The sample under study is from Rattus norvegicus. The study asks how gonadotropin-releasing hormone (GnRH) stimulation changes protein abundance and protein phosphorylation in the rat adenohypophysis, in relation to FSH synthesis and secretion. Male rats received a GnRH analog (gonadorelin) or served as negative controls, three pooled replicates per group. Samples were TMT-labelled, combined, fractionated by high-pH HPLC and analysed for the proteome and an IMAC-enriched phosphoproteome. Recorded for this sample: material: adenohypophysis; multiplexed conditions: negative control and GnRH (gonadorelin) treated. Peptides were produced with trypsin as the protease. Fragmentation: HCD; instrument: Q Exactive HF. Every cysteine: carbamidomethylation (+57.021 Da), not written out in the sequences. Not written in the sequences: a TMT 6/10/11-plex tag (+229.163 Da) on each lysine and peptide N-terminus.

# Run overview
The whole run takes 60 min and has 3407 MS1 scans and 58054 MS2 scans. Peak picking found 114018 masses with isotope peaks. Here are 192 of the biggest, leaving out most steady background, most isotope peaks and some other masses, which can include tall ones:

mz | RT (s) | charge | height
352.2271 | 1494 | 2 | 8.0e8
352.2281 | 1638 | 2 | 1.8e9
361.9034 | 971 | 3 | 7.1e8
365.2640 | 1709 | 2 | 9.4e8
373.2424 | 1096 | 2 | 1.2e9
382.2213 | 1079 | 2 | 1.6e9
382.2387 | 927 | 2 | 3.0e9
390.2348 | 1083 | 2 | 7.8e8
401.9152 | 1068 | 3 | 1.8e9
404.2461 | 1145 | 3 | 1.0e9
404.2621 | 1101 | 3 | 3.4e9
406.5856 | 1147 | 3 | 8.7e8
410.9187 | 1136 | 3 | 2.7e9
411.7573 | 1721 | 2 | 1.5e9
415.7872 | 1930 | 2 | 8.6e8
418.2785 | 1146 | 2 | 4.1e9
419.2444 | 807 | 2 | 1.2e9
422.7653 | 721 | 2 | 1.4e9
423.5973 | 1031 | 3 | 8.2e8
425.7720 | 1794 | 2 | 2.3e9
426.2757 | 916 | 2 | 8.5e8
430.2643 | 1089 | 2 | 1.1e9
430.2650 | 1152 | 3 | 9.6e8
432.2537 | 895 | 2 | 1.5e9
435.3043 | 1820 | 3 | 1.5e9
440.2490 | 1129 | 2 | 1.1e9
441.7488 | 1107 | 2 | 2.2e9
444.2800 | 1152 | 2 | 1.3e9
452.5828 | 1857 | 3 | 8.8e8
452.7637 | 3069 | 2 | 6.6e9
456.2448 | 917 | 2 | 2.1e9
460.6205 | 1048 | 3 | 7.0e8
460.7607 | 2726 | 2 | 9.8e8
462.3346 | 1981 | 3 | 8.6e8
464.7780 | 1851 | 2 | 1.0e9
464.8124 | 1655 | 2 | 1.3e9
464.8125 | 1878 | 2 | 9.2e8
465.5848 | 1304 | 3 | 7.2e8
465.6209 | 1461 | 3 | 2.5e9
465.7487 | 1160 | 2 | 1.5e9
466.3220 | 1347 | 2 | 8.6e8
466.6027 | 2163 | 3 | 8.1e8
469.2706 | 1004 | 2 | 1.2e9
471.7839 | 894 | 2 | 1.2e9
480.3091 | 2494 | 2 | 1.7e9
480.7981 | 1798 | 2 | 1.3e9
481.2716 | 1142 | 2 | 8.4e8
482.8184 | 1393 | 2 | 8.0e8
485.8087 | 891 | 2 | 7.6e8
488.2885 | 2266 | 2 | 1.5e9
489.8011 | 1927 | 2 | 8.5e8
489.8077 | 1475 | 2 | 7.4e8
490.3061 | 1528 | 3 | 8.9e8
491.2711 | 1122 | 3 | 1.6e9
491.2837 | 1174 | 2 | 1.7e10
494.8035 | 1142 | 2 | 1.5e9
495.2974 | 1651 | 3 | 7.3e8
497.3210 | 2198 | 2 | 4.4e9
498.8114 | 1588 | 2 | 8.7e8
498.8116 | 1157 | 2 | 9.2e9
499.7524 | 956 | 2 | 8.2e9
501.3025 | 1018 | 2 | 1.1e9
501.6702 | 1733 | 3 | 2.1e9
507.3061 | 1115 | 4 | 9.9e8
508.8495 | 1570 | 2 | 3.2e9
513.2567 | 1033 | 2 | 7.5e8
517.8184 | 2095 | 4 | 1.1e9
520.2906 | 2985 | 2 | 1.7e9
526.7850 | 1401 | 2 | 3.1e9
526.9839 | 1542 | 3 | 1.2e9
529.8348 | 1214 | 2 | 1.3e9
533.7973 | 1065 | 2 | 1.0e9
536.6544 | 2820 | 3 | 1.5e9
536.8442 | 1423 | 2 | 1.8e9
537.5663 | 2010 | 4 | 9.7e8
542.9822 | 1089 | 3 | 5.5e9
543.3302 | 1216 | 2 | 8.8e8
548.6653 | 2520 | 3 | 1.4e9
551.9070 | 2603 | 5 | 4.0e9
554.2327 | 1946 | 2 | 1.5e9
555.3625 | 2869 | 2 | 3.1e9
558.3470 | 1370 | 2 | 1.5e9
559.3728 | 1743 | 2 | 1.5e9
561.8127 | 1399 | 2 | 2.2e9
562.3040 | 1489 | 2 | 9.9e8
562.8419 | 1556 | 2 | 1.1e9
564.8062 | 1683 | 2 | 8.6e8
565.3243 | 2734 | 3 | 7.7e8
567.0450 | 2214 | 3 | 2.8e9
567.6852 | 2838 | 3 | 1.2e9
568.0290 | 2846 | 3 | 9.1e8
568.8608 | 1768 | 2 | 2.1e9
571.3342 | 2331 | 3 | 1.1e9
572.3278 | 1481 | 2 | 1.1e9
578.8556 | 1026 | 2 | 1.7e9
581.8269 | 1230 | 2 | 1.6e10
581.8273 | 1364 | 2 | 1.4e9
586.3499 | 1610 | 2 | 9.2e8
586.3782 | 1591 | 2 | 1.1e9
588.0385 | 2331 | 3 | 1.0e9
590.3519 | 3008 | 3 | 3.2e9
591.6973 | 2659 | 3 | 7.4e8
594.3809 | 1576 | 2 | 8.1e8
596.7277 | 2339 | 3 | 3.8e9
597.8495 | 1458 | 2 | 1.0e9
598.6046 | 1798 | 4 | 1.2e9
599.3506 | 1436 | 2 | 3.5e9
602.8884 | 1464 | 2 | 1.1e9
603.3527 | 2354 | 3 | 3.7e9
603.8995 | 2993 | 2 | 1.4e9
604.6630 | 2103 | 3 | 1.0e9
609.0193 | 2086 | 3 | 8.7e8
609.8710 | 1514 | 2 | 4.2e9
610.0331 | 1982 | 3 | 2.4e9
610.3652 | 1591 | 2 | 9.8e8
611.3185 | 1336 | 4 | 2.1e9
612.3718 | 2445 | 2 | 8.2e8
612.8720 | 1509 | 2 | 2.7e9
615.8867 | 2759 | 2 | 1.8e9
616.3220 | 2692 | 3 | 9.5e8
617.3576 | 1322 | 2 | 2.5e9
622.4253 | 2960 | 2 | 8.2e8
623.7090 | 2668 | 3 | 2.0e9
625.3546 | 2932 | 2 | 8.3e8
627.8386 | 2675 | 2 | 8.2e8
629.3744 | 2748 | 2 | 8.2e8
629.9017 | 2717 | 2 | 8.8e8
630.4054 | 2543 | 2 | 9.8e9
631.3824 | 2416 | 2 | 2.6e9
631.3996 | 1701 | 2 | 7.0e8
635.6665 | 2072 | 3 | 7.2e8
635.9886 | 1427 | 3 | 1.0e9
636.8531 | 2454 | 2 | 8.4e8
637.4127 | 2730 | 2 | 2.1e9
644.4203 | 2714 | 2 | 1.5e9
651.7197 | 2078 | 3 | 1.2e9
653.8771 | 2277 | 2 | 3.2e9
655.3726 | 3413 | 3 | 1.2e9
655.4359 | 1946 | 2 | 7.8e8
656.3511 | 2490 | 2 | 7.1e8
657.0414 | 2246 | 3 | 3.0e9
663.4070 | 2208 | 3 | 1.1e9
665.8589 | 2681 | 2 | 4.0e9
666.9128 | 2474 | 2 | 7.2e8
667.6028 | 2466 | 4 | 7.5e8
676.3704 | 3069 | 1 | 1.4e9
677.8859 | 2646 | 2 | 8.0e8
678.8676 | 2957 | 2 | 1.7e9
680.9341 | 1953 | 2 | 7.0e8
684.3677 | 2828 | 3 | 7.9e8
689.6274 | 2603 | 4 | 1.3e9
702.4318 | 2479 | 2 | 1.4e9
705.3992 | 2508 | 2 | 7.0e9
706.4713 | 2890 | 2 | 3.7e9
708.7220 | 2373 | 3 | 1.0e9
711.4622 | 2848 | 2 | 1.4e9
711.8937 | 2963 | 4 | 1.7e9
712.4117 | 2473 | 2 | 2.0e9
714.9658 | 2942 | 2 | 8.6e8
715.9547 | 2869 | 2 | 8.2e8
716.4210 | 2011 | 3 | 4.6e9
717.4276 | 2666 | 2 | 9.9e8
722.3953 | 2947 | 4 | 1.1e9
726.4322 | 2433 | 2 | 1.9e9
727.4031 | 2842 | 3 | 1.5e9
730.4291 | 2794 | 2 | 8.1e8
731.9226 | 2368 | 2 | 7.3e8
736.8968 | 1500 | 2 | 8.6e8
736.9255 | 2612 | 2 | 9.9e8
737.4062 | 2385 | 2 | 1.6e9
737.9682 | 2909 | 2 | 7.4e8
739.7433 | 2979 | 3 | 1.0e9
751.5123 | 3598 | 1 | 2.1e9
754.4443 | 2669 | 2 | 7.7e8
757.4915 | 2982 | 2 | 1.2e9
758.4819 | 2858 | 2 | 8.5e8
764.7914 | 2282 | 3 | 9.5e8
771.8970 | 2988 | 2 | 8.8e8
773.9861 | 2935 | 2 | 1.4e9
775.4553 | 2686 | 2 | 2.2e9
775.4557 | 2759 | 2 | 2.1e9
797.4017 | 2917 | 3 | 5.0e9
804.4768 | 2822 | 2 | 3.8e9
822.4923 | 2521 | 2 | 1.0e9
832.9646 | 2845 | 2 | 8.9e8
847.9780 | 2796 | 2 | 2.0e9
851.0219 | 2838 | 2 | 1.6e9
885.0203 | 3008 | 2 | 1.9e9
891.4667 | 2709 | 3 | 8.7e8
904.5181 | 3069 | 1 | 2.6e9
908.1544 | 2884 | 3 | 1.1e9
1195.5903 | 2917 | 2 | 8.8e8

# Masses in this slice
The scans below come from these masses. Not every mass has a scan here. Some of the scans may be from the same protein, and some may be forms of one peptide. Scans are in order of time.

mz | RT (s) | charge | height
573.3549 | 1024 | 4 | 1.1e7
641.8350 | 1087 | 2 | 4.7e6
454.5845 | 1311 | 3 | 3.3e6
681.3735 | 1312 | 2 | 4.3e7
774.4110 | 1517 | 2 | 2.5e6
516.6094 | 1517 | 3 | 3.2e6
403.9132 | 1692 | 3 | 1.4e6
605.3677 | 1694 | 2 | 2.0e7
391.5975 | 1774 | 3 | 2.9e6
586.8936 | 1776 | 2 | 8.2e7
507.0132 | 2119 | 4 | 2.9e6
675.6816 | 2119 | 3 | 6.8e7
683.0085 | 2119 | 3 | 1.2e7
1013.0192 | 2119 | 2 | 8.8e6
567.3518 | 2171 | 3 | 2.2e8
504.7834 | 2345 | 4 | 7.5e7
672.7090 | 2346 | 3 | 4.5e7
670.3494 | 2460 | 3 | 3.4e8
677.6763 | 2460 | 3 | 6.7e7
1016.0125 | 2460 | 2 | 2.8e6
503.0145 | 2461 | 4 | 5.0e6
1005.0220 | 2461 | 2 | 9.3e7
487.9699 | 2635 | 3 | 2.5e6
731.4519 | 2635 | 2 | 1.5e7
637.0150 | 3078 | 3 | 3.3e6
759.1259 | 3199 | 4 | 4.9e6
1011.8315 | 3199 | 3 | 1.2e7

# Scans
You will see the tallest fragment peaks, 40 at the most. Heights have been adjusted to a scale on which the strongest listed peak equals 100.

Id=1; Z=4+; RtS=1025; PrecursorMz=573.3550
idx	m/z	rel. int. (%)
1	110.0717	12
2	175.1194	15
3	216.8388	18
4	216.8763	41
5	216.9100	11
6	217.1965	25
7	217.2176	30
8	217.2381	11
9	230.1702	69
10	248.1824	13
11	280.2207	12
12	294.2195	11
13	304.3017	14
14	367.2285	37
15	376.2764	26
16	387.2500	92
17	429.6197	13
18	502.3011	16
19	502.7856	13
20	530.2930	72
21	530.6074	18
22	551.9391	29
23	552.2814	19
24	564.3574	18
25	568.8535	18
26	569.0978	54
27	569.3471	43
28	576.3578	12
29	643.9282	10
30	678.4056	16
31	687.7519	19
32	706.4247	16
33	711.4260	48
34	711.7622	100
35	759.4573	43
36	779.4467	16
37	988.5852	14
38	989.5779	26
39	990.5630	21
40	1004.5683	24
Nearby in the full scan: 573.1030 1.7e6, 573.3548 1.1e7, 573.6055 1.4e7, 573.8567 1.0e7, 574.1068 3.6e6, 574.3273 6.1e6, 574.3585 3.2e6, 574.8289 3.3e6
Labelled peaks:
mz,ion
230.1702,whole tag
294.2195,b1^2+
376.2764,y1
387.2500,b3^2+
429.6197,b6^3+
502.7856,y7^2+
564.3574,y3
568.8535,precursor-18^4+
569.0978,precursor-17^4+
569.3471,precursor-17^4+ isotope
576.3578,b10^3+
643.9282,b6^2+
678.4056,y4
759.4573,y10^2+
779.4467,y5
1004.5683,y7
ID: KADGVKPQTNSTK [99%]

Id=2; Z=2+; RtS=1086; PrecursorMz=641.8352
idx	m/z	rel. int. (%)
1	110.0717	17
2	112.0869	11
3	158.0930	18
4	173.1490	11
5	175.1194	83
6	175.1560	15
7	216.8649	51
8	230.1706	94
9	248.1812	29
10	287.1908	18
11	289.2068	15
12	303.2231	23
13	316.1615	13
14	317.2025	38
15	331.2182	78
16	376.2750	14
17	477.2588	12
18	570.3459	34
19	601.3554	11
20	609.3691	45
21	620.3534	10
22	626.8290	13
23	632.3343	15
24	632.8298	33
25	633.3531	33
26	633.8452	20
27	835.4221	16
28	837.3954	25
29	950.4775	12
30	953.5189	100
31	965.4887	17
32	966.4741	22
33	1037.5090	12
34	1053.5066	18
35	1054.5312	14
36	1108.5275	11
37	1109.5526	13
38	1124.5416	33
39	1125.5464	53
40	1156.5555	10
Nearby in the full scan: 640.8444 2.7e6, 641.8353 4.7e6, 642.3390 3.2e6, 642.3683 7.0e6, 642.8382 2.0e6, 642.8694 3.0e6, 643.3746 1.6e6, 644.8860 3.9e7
Labelled peaks:
mz,ion
112.0869,R-17 immonium
158.0930,y1-17
175.1194,y1
230.1706,whole tag
289.2068,a1
316.1615,y3-17
317.2025,b1
632.8298,precursor-18^2+
835.4221,y9
837.3954,b7
950.4775,b8
966.4741,y10
1037.5090,b9
ID: SMSASSGLSAR [99%]

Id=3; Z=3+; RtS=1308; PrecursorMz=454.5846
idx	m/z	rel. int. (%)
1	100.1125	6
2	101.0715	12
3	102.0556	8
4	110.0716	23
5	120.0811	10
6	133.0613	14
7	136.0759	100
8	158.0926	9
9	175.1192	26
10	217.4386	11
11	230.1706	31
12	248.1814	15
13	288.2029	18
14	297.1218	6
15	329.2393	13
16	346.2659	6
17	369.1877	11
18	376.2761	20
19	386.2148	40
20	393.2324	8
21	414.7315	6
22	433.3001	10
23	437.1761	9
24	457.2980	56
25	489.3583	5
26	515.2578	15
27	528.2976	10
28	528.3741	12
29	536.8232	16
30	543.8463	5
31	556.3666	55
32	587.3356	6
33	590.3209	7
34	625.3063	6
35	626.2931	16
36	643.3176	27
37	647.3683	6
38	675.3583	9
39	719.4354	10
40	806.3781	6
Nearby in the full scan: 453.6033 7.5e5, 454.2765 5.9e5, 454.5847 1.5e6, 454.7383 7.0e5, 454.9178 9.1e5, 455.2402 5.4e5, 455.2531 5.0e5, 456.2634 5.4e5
Labelled peaks:
mz,ion
101.0715,Q immonium
102.0556,E immonium
136.0759,Y immonium
158.0926,y1-17
175.1192,y1
230.1706,whole tag
329.2393,b1
369.1877,y3-17
386.2148,y3
457.2980,b2
515.2578,y4
528.3741,a3
556.3666,b3
625.3063,y5-18
626.2931,y5-17
643.3176,y5
719.4354,b4
806.3781,y6
ID: VQVYQEPNR [99%]

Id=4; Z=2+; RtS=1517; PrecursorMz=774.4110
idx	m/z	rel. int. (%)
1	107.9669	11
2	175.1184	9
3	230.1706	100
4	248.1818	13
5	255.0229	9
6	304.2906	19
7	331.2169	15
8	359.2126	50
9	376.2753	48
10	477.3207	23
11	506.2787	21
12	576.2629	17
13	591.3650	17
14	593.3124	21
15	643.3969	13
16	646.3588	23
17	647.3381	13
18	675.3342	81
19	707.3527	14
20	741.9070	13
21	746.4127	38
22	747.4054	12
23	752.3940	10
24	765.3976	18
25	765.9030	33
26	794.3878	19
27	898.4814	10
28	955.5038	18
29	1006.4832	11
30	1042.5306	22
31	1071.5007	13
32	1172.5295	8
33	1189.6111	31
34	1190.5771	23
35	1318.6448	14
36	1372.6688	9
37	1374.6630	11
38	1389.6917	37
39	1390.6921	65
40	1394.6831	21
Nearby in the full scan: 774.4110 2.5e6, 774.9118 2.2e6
Labelled peaks:
mz,ion
230.1706,whole tag
331.2169,a1
359.2126,b1
376.2753,y1
477.3207,y2
506.2787,b2
591.3650,y3
593.3124,b3
707.3527,b5
765.3976,precursor-18^2+
765.9030,precursor-17^2+
794.3878,b6
898.4814,y6
955.5038,y7
1042.5306,y8
1071.5007,b8
1172.5295,b9
1189.6111,y9
ID: EFSGGSYNTK [99%]

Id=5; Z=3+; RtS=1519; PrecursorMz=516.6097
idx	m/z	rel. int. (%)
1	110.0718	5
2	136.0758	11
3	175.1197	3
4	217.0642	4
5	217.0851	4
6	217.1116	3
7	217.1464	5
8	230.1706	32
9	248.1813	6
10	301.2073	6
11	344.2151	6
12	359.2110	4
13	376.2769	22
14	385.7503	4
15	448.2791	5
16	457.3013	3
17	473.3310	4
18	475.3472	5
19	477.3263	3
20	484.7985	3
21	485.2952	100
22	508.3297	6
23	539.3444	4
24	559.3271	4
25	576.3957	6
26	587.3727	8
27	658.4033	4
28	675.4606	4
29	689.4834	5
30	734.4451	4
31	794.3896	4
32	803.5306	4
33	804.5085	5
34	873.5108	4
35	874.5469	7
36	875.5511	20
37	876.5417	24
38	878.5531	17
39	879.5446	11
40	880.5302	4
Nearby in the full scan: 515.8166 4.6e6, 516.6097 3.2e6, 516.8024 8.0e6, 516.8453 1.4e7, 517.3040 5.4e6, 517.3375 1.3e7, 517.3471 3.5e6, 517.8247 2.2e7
Same neutral mass as scan 4, at another charge and at about the same time. Shared peaks include that scan's b1, b6, y1 and y2.
Labelled peaks:
mz,ion
136.0758,Y immonium
230.1706,whole tag
359.2110,b1
376.2769,y1
477.3263,y2
794.3896,b6
ID: EFSGGSYNTK [90%]

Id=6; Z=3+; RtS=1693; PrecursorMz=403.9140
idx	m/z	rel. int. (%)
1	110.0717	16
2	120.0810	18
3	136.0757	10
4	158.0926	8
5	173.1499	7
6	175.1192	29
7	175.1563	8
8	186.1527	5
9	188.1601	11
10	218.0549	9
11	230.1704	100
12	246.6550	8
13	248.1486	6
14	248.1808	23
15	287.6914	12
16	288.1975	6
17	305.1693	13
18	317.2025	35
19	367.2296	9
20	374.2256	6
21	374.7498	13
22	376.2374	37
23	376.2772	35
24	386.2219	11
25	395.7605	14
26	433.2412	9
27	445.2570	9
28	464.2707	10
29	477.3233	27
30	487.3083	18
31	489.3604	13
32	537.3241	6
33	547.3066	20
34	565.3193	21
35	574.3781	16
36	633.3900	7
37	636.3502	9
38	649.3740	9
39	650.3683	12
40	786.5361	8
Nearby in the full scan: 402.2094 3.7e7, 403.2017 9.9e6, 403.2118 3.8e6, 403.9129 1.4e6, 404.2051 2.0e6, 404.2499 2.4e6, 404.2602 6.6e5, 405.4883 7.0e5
Labelled peaks:
mz,ion
120.0810,F immonium
230.1704,whole tag
287.6914,y3^2+
317.2025,b1
376.2772,y1
464.2707,b2
477.3233,y2
537.3241,a3
547.3066,b3-18
565.3193,b3
574.3781,y3
636.3502,b4
ID: SFTAPTK [99%]

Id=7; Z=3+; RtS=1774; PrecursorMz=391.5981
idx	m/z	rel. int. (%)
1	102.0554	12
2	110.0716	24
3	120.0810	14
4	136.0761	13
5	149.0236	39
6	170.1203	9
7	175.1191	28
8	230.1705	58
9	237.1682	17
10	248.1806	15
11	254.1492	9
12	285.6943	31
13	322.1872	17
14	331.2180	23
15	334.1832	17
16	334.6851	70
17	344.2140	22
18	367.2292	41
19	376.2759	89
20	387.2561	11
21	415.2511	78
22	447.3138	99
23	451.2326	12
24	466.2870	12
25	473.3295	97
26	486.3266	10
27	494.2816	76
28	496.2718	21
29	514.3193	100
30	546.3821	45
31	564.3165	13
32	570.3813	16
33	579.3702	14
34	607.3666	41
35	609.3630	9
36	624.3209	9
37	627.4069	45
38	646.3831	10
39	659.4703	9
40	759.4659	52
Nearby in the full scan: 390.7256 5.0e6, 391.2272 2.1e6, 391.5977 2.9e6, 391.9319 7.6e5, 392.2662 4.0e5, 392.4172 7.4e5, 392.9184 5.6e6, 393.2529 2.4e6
Labelled peaks:
mz,ion
230.1705,whole tag
344.2140,b1
376.2759,y1
387.2561,a2
415.2511,b2
447.3138,y2
486.3266,a3
514.3193,b3
546.3821,y3
627.4069,b4
659.4703,y4
ID: NAVIVAK [99%]

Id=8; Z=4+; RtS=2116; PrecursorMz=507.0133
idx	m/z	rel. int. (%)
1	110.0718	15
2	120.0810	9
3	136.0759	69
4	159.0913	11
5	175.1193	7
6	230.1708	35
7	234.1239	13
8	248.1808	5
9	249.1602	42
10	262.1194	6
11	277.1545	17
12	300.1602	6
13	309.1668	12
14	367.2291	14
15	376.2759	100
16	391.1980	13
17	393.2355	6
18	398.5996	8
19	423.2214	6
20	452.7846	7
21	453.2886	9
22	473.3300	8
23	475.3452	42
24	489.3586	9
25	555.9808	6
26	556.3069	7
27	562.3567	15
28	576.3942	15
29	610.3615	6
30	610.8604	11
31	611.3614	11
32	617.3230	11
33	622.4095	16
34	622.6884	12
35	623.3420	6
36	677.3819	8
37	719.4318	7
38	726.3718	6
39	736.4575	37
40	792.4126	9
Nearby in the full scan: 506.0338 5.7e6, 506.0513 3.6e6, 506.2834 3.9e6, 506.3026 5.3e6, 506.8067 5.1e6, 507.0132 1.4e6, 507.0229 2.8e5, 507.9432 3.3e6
Labelled peaks:
mz,ion
136.0759,Y immonium
230.1708,whole tag
376.2759,y1
393.2355,b1
489.3586,y2
556.3069,b2
576.3942,y3
726.3718,b4-18
ID: YYTSASGDEM[Oxidation]VSLK [90%]

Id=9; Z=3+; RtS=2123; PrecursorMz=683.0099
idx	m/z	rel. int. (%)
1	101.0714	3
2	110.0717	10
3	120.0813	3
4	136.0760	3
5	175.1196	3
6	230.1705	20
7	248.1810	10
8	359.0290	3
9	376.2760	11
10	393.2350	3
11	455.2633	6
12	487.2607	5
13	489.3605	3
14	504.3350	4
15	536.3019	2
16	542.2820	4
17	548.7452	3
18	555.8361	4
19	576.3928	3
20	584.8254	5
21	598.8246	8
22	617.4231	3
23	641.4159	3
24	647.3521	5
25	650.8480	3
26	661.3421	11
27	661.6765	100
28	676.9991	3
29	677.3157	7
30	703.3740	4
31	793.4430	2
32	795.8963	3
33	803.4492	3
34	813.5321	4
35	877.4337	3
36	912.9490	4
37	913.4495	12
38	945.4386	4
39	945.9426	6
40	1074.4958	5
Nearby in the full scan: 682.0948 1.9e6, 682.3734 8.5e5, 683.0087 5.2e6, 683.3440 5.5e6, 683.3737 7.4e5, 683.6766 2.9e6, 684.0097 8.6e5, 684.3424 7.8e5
Labelled peaks:
mz,ion
136.0760,Y immonium
230.1705,whole tag
376.2760,y1
393.2350,b1
455.2633,y6-64^2+
487.2607,y6^2+
489.3605,y2
576.3928,y3
661.6765,precursor-64^3+
676.9991,precursor-18^3+
1074.4958,b8
ID: YYTSASGDEM[Oxidation]VSLK with a sodium ion in place of a proton (+21.982 Da) (unlocalised) [40%]

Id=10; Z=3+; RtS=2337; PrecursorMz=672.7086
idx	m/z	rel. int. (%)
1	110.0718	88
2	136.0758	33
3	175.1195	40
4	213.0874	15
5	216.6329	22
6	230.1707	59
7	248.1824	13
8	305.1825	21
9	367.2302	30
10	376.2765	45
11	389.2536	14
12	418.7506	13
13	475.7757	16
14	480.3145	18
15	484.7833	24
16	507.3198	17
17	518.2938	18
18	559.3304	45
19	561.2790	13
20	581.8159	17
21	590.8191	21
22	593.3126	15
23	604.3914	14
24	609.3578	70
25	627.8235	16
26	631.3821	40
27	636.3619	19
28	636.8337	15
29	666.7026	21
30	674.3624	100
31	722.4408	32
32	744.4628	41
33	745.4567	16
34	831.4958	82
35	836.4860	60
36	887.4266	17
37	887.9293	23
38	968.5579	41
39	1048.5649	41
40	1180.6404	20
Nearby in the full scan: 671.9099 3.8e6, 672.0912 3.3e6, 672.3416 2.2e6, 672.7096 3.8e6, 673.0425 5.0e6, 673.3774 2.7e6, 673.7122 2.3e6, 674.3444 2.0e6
Labelled peaks:
mz,ion
110.0718,H immonium
175.1195,y1
213.0874,internal PD
230.1707,whole tag
305.1825,b3^2+
367.2302,b1
389.2536,y3
418.7506,b5^2+
475.7757,y8-18^2+
480.3145,b2
484.7833,y8^2+
518.2938,y4
581.8159,y10-18^2+
590.8191,y10^2+
593.3126,b8^2+
609.3578,b3
627.8235,b9-18^2+
631.3821,y5
636.8337,b9^2+
666.7026,precursor-18^3+
722.4408,b4
744.4628,y6
831.4958,y7
836.4860,b5
968.5579,y8
1048.5649,b7
1180.6404,y10
ID: HLEINPDHSIIETLR [99%]

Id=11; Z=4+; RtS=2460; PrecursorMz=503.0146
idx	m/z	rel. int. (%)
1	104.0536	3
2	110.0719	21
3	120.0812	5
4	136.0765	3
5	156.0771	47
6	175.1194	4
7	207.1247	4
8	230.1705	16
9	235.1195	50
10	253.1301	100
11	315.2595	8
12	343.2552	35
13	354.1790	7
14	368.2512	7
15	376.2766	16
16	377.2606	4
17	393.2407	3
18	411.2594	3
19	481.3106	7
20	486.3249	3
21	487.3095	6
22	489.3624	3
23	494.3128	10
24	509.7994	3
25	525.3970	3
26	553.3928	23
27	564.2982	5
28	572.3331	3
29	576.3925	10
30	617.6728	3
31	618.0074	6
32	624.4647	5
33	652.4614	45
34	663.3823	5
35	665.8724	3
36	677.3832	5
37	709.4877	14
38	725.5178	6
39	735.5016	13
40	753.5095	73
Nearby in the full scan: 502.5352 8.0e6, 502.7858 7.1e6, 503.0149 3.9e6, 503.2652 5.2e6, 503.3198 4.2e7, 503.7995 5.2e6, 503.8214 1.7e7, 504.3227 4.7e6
Compared with scan 8, the neutral mass is about 15.99 Da lighter. The peaks in common include scan 8's b1, y1, y2 and y3.
Labelled peaks:
mz,ion
104.0536,M immonium
136.0765,Y immonium
230.1705,whole tag
376.2766,y1
393.2407,b1
489.3624,y2
576.3925,y3
ID: YYTSASGDEMVSLK [90%]

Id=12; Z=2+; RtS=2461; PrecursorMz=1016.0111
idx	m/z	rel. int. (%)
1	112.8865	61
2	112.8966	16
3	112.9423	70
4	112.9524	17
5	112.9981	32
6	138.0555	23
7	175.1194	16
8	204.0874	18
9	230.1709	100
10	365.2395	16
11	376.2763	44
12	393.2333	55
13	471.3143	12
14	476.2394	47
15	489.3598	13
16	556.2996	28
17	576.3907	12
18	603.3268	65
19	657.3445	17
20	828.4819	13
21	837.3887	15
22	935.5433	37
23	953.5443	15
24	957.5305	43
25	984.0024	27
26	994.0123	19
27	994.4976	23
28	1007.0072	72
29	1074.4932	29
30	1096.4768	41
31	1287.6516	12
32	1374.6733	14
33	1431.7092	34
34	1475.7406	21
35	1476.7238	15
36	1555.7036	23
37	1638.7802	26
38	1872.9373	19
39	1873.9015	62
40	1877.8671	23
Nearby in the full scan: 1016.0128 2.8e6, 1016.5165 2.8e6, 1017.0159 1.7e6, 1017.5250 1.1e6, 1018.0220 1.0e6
Relative to scan 11, the neutral mass is about 21.98 Da heavier. Shared peaks include that scan's b1, y1, y2 and y3.
Labelled peaks:
mz,ion
230.1709,whole tag
365.2395,a1
376.2763,y1
393.2333,b1
489.3598,y2
556.2996,b2
576.3907,y3
657.3445,b3
935.5433,y6
1007.0072,precursor-18^2+
1096.4768,b8
1287.6516,y10
1374.6733,y11
1638.7802,y13
ID: YYTSASGDEMVSLK plus a sodium ion in place of a proton (+21.982 Da), site not determined [90%]

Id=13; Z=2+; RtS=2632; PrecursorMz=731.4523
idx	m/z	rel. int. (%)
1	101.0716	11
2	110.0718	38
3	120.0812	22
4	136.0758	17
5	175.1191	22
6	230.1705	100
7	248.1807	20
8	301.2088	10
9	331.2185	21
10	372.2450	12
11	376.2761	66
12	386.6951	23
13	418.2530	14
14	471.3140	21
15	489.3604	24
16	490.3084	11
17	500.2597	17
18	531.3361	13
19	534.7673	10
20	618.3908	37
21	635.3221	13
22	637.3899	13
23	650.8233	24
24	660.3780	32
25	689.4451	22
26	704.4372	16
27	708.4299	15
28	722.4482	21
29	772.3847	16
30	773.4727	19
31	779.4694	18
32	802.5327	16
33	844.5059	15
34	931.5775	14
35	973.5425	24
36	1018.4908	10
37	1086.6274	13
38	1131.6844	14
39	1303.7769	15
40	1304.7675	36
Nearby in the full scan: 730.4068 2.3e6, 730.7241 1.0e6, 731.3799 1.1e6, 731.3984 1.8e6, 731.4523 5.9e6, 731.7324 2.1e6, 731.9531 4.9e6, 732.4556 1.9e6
Labelled peaks:
mz,ion
230.1705,whole tag
331.2185,b1
376.2761,y1
418.2530,b2
489.3604,y2
531.3361,b3
660.3780,b4
689.4451,y4
722.4482,precursor-18^2+
802.5327,y5
844.5059,b6
931.5775,y6
973.5425,b7
1086.6274,b8
1131.6844,y8
ID: TSLEIAELK [99%]

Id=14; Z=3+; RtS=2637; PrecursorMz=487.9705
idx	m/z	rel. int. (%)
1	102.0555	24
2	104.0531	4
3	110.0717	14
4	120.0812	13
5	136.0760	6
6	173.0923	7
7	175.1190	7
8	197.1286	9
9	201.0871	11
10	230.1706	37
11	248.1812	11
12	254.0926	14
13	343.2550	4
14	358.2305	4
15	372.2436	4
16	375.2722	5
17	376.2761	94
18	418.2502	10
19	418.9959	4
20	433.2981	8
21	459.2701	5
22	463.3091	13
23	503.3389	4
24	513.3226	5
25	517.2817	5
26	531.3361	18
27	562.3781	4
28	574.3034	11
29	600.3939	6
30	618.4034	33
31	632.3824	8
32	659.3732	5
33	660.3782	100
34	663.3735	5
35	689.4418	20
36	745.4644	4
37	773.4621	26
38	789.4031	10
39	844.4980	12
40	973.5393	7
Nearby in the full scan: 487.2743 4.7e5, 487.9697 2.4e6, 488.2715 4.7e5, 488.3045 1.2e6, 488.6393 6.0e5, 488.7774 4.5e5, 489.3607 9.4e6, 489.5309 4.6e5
Same neutral mass as scan 13, in a different charge state and at about the same time. The peaks in common include scan 13's b2, b3, b4, b6, b7, y1 and y4.
Labelled peaks:
mz,ion
102.0555,E immonium
173.0923,internal AE-28
201.0871,internal AE
230.1706,whole tag
376.2761,y1
418.2502,b2
503.3389,a3
513.3226,b3-18
531.3361,b3
600.3939,y3-18
618.4034,y3
632.3824,a4
660.3782,b4
689.4418,y4
745.4644,a5
773.4621,b5
844.4980,b6
973.5393,b7
ID: TSLEIAELK [99%]

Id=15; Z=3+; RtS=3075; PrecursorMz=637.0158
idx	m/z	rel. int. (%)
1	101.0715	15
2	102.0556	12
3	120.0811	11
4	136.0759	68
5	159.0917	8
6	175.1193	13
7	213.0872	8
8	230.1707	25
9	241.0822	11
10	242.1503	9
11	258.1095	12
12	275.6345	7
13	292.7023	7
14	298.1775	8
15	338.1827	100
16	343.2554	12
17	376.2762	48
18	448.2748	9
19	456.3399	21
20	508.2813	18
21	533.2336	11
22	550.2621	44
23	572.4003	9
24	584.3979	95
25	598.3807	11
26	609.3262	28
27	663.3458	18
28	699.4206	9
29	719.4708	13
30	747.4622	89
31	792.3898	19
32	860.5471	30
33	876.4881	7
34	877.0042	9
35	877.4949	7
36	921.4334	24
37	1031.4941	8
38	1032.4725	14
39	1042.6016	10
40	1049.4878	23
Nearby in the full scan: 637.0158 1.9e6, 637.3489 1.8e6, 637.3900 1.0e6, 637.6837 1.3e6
Labelled peaks:
mz,ion
101.0715,Q immonium
102.0556,E immonium
136.0759,Y immonium
175.1193,y1
213.0872,internal PD
230.1707,whole tag
242.1503,internal LQ
258.1095,internal QE
275.6345,y4^2+
338.1827,y2
343.2554,b1
456.3399,b2
533.2336,y4-17
550.2621,y4
584.3979,b3
663.3458,y5
719.4708,a4
747.4622,b4
792.3898,y6
860.5471,b5
921.4334,y7
1032.4725,y8-17
1049.4878,y8
ID: LLQYIQEEIPDYR [99%]

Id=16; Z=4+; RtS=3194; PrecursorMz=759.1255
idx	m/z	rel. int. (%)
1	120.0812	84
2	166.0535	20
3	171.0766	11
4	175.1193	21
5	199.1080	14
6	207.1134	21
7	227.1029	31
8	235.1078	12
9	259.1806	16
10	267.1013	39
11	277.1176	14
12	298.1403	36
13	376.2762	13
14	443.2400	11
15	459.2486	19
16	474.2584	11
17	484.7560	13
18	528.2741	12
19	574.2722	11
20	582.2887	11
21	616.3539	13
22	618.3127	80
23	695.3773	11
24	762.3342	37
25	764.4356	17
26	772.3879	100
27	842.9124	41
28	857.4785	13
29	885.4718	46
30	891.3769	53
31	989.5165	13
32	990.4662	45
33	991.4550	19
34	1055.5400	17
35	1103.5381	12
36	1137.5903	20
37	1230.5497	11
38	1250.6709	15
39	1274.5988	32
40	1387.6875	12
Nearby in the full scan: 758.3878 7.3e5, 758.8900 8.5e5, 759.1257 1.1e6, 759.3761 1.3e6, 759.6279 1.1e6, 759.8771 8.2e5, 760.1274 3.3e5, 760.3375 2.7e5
Labelled peaks:
mz,ion
120.0812,F immonium
175.1193,y1
199.1080,internal EP-28
207.1134,internal SF-28
227.1029,internal EP
235.1078,internal SF
277.1176,internal FE
298.1403,internal PEA
459.2486,y3
574.2722,y4
582.2887,internal PEALGN
618.3127,b3
762.3342,y6
772.3879,b5
842.9124,y15^2+
857.4785,a6
885.4718,b6
891.3769,y7
1055.5400,b8-18
1103.5381,y9
1274.5988,y11
1387.6875,y12
ID: ICDPGLTSFEPEALGNLVEGMDFHR [99%]

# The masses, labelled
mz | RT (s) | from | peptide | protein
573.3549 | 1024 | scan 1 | KADGVKPQTNSTK | Camk2b
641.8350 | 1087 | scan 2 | SMSASSGLSAR | Cdc42bpa
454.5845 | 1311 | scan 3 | VQVYQEPNR | Prpsap2
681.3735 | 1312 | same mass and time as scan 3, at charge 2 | VQVYQEPNR | Prpsap2
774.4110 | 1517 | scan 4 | EFSGGSYNTK | Cdc42bpa
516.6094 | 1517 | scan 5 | EFSGGSYNTK | Cdc42bpa
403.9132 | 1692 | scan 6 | SFTAPTK | Cdc42bpa
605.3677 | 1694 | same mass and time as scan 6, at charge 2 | SFTAPTK | Cdc42bpa
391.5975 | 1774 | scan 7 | NAVIVAK | Prpsap2 (or a close relative)
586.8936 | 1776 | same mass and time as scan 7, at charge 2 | NAVIVAK | Prpsap2 (or a close relative)
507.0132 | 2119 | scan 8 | YYTSASGDEM[Oxidation]VSLK | Hsp90aa1
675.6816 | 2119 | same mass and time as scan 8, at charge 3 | YYTSASGDEM[Oxidation]VSLK | Hsp90aa1
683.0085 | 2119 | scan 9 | YYTSASGDEM[Oxidation]VSLK plus a sodium ion in place of a proton (+21.982 Da), site not determined (only a guess) | Hsp90aa1, if the peptide is right
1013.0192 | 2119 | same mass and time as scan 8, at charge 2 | YYTSASGDEM[Oxidation]VSLK | Hsp90aa1
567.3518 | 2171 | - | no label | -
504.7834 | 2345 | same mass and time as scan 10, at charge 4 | HLEINPDHSIIETLR | Hsp90aa1
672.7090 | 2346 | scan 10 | HLEINPDHSIIETLR | Hsp90aa1
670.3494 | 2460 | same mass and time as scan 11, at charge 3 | YYTSASGDEMVSLK | Hsp90aa1
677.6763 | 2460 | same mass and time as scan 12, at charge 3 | YYTSASGDEMVSLK with a sodium ion in place of a proton (+21.982 Da); the site is not settled | Hsp90aa1
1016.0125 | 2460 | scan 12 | YYTSASGDEMVSLK and a sodium ion in place of a proton (+21.982 Da), position not fixed by the fragments | Hsp90aa1
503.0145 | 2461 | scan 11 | YYTSASGDEMVSLK | Hsp90aa1
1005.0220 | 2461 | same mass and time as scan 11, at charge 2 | YYTSASGDEMVSLK | Hsp90aa1
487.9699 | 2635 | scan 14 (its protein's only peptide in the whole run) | TSLEIAELK | Yeats4 (rests on one peptide)
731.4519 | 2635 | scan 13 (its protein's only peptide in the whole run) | TSLEIAELK | Yeats4 (rests on one peptide)
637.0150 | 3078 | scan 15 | LLQYIQEEIPDYR | Prpsap2
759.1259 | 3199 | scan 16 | ICDPGLTSFEPEALGNLVEGMDFHR | Camk2b
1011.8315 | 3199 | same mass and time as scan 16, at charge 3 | ICDPGLTSFEPEALGNLVEGMDFHR | Camk2b

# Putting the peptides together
- Scans 1 and 16: 2 peptides of Calcium/calmodulin-dependent protein kinase type II subunit beta (Camk2b, P08413). These scans cover residues 348-360 and 436-460 of its 542 residues.
- Scans 2, 4, 5 and 6: 3 peptides of Serine/threonine-protein kinase MRCK alpha (Cdc42bpa, O54874). These scans cover residues 1019-1025, 1627-1637 and 1649-1658 of its 1732 residues.
- Scans 3, 7 and 15: 3 peptides of Phosphoribosyl pyrophosphate synthase-associated protein 2 (Prpsap2, O08618). These scans cover residues 49-57 and 169-188 of its 369 residues. 1 of the peptides could also come from a close relative.
- Scans 8, 10, 11 and 12: 2 peptides of Heat shock protein HSP 90-alpha (Hsp90aa1, P82995). These scans cover residues 466-479 and 634-648 of its 733 residues. Scan 9 may belong here too.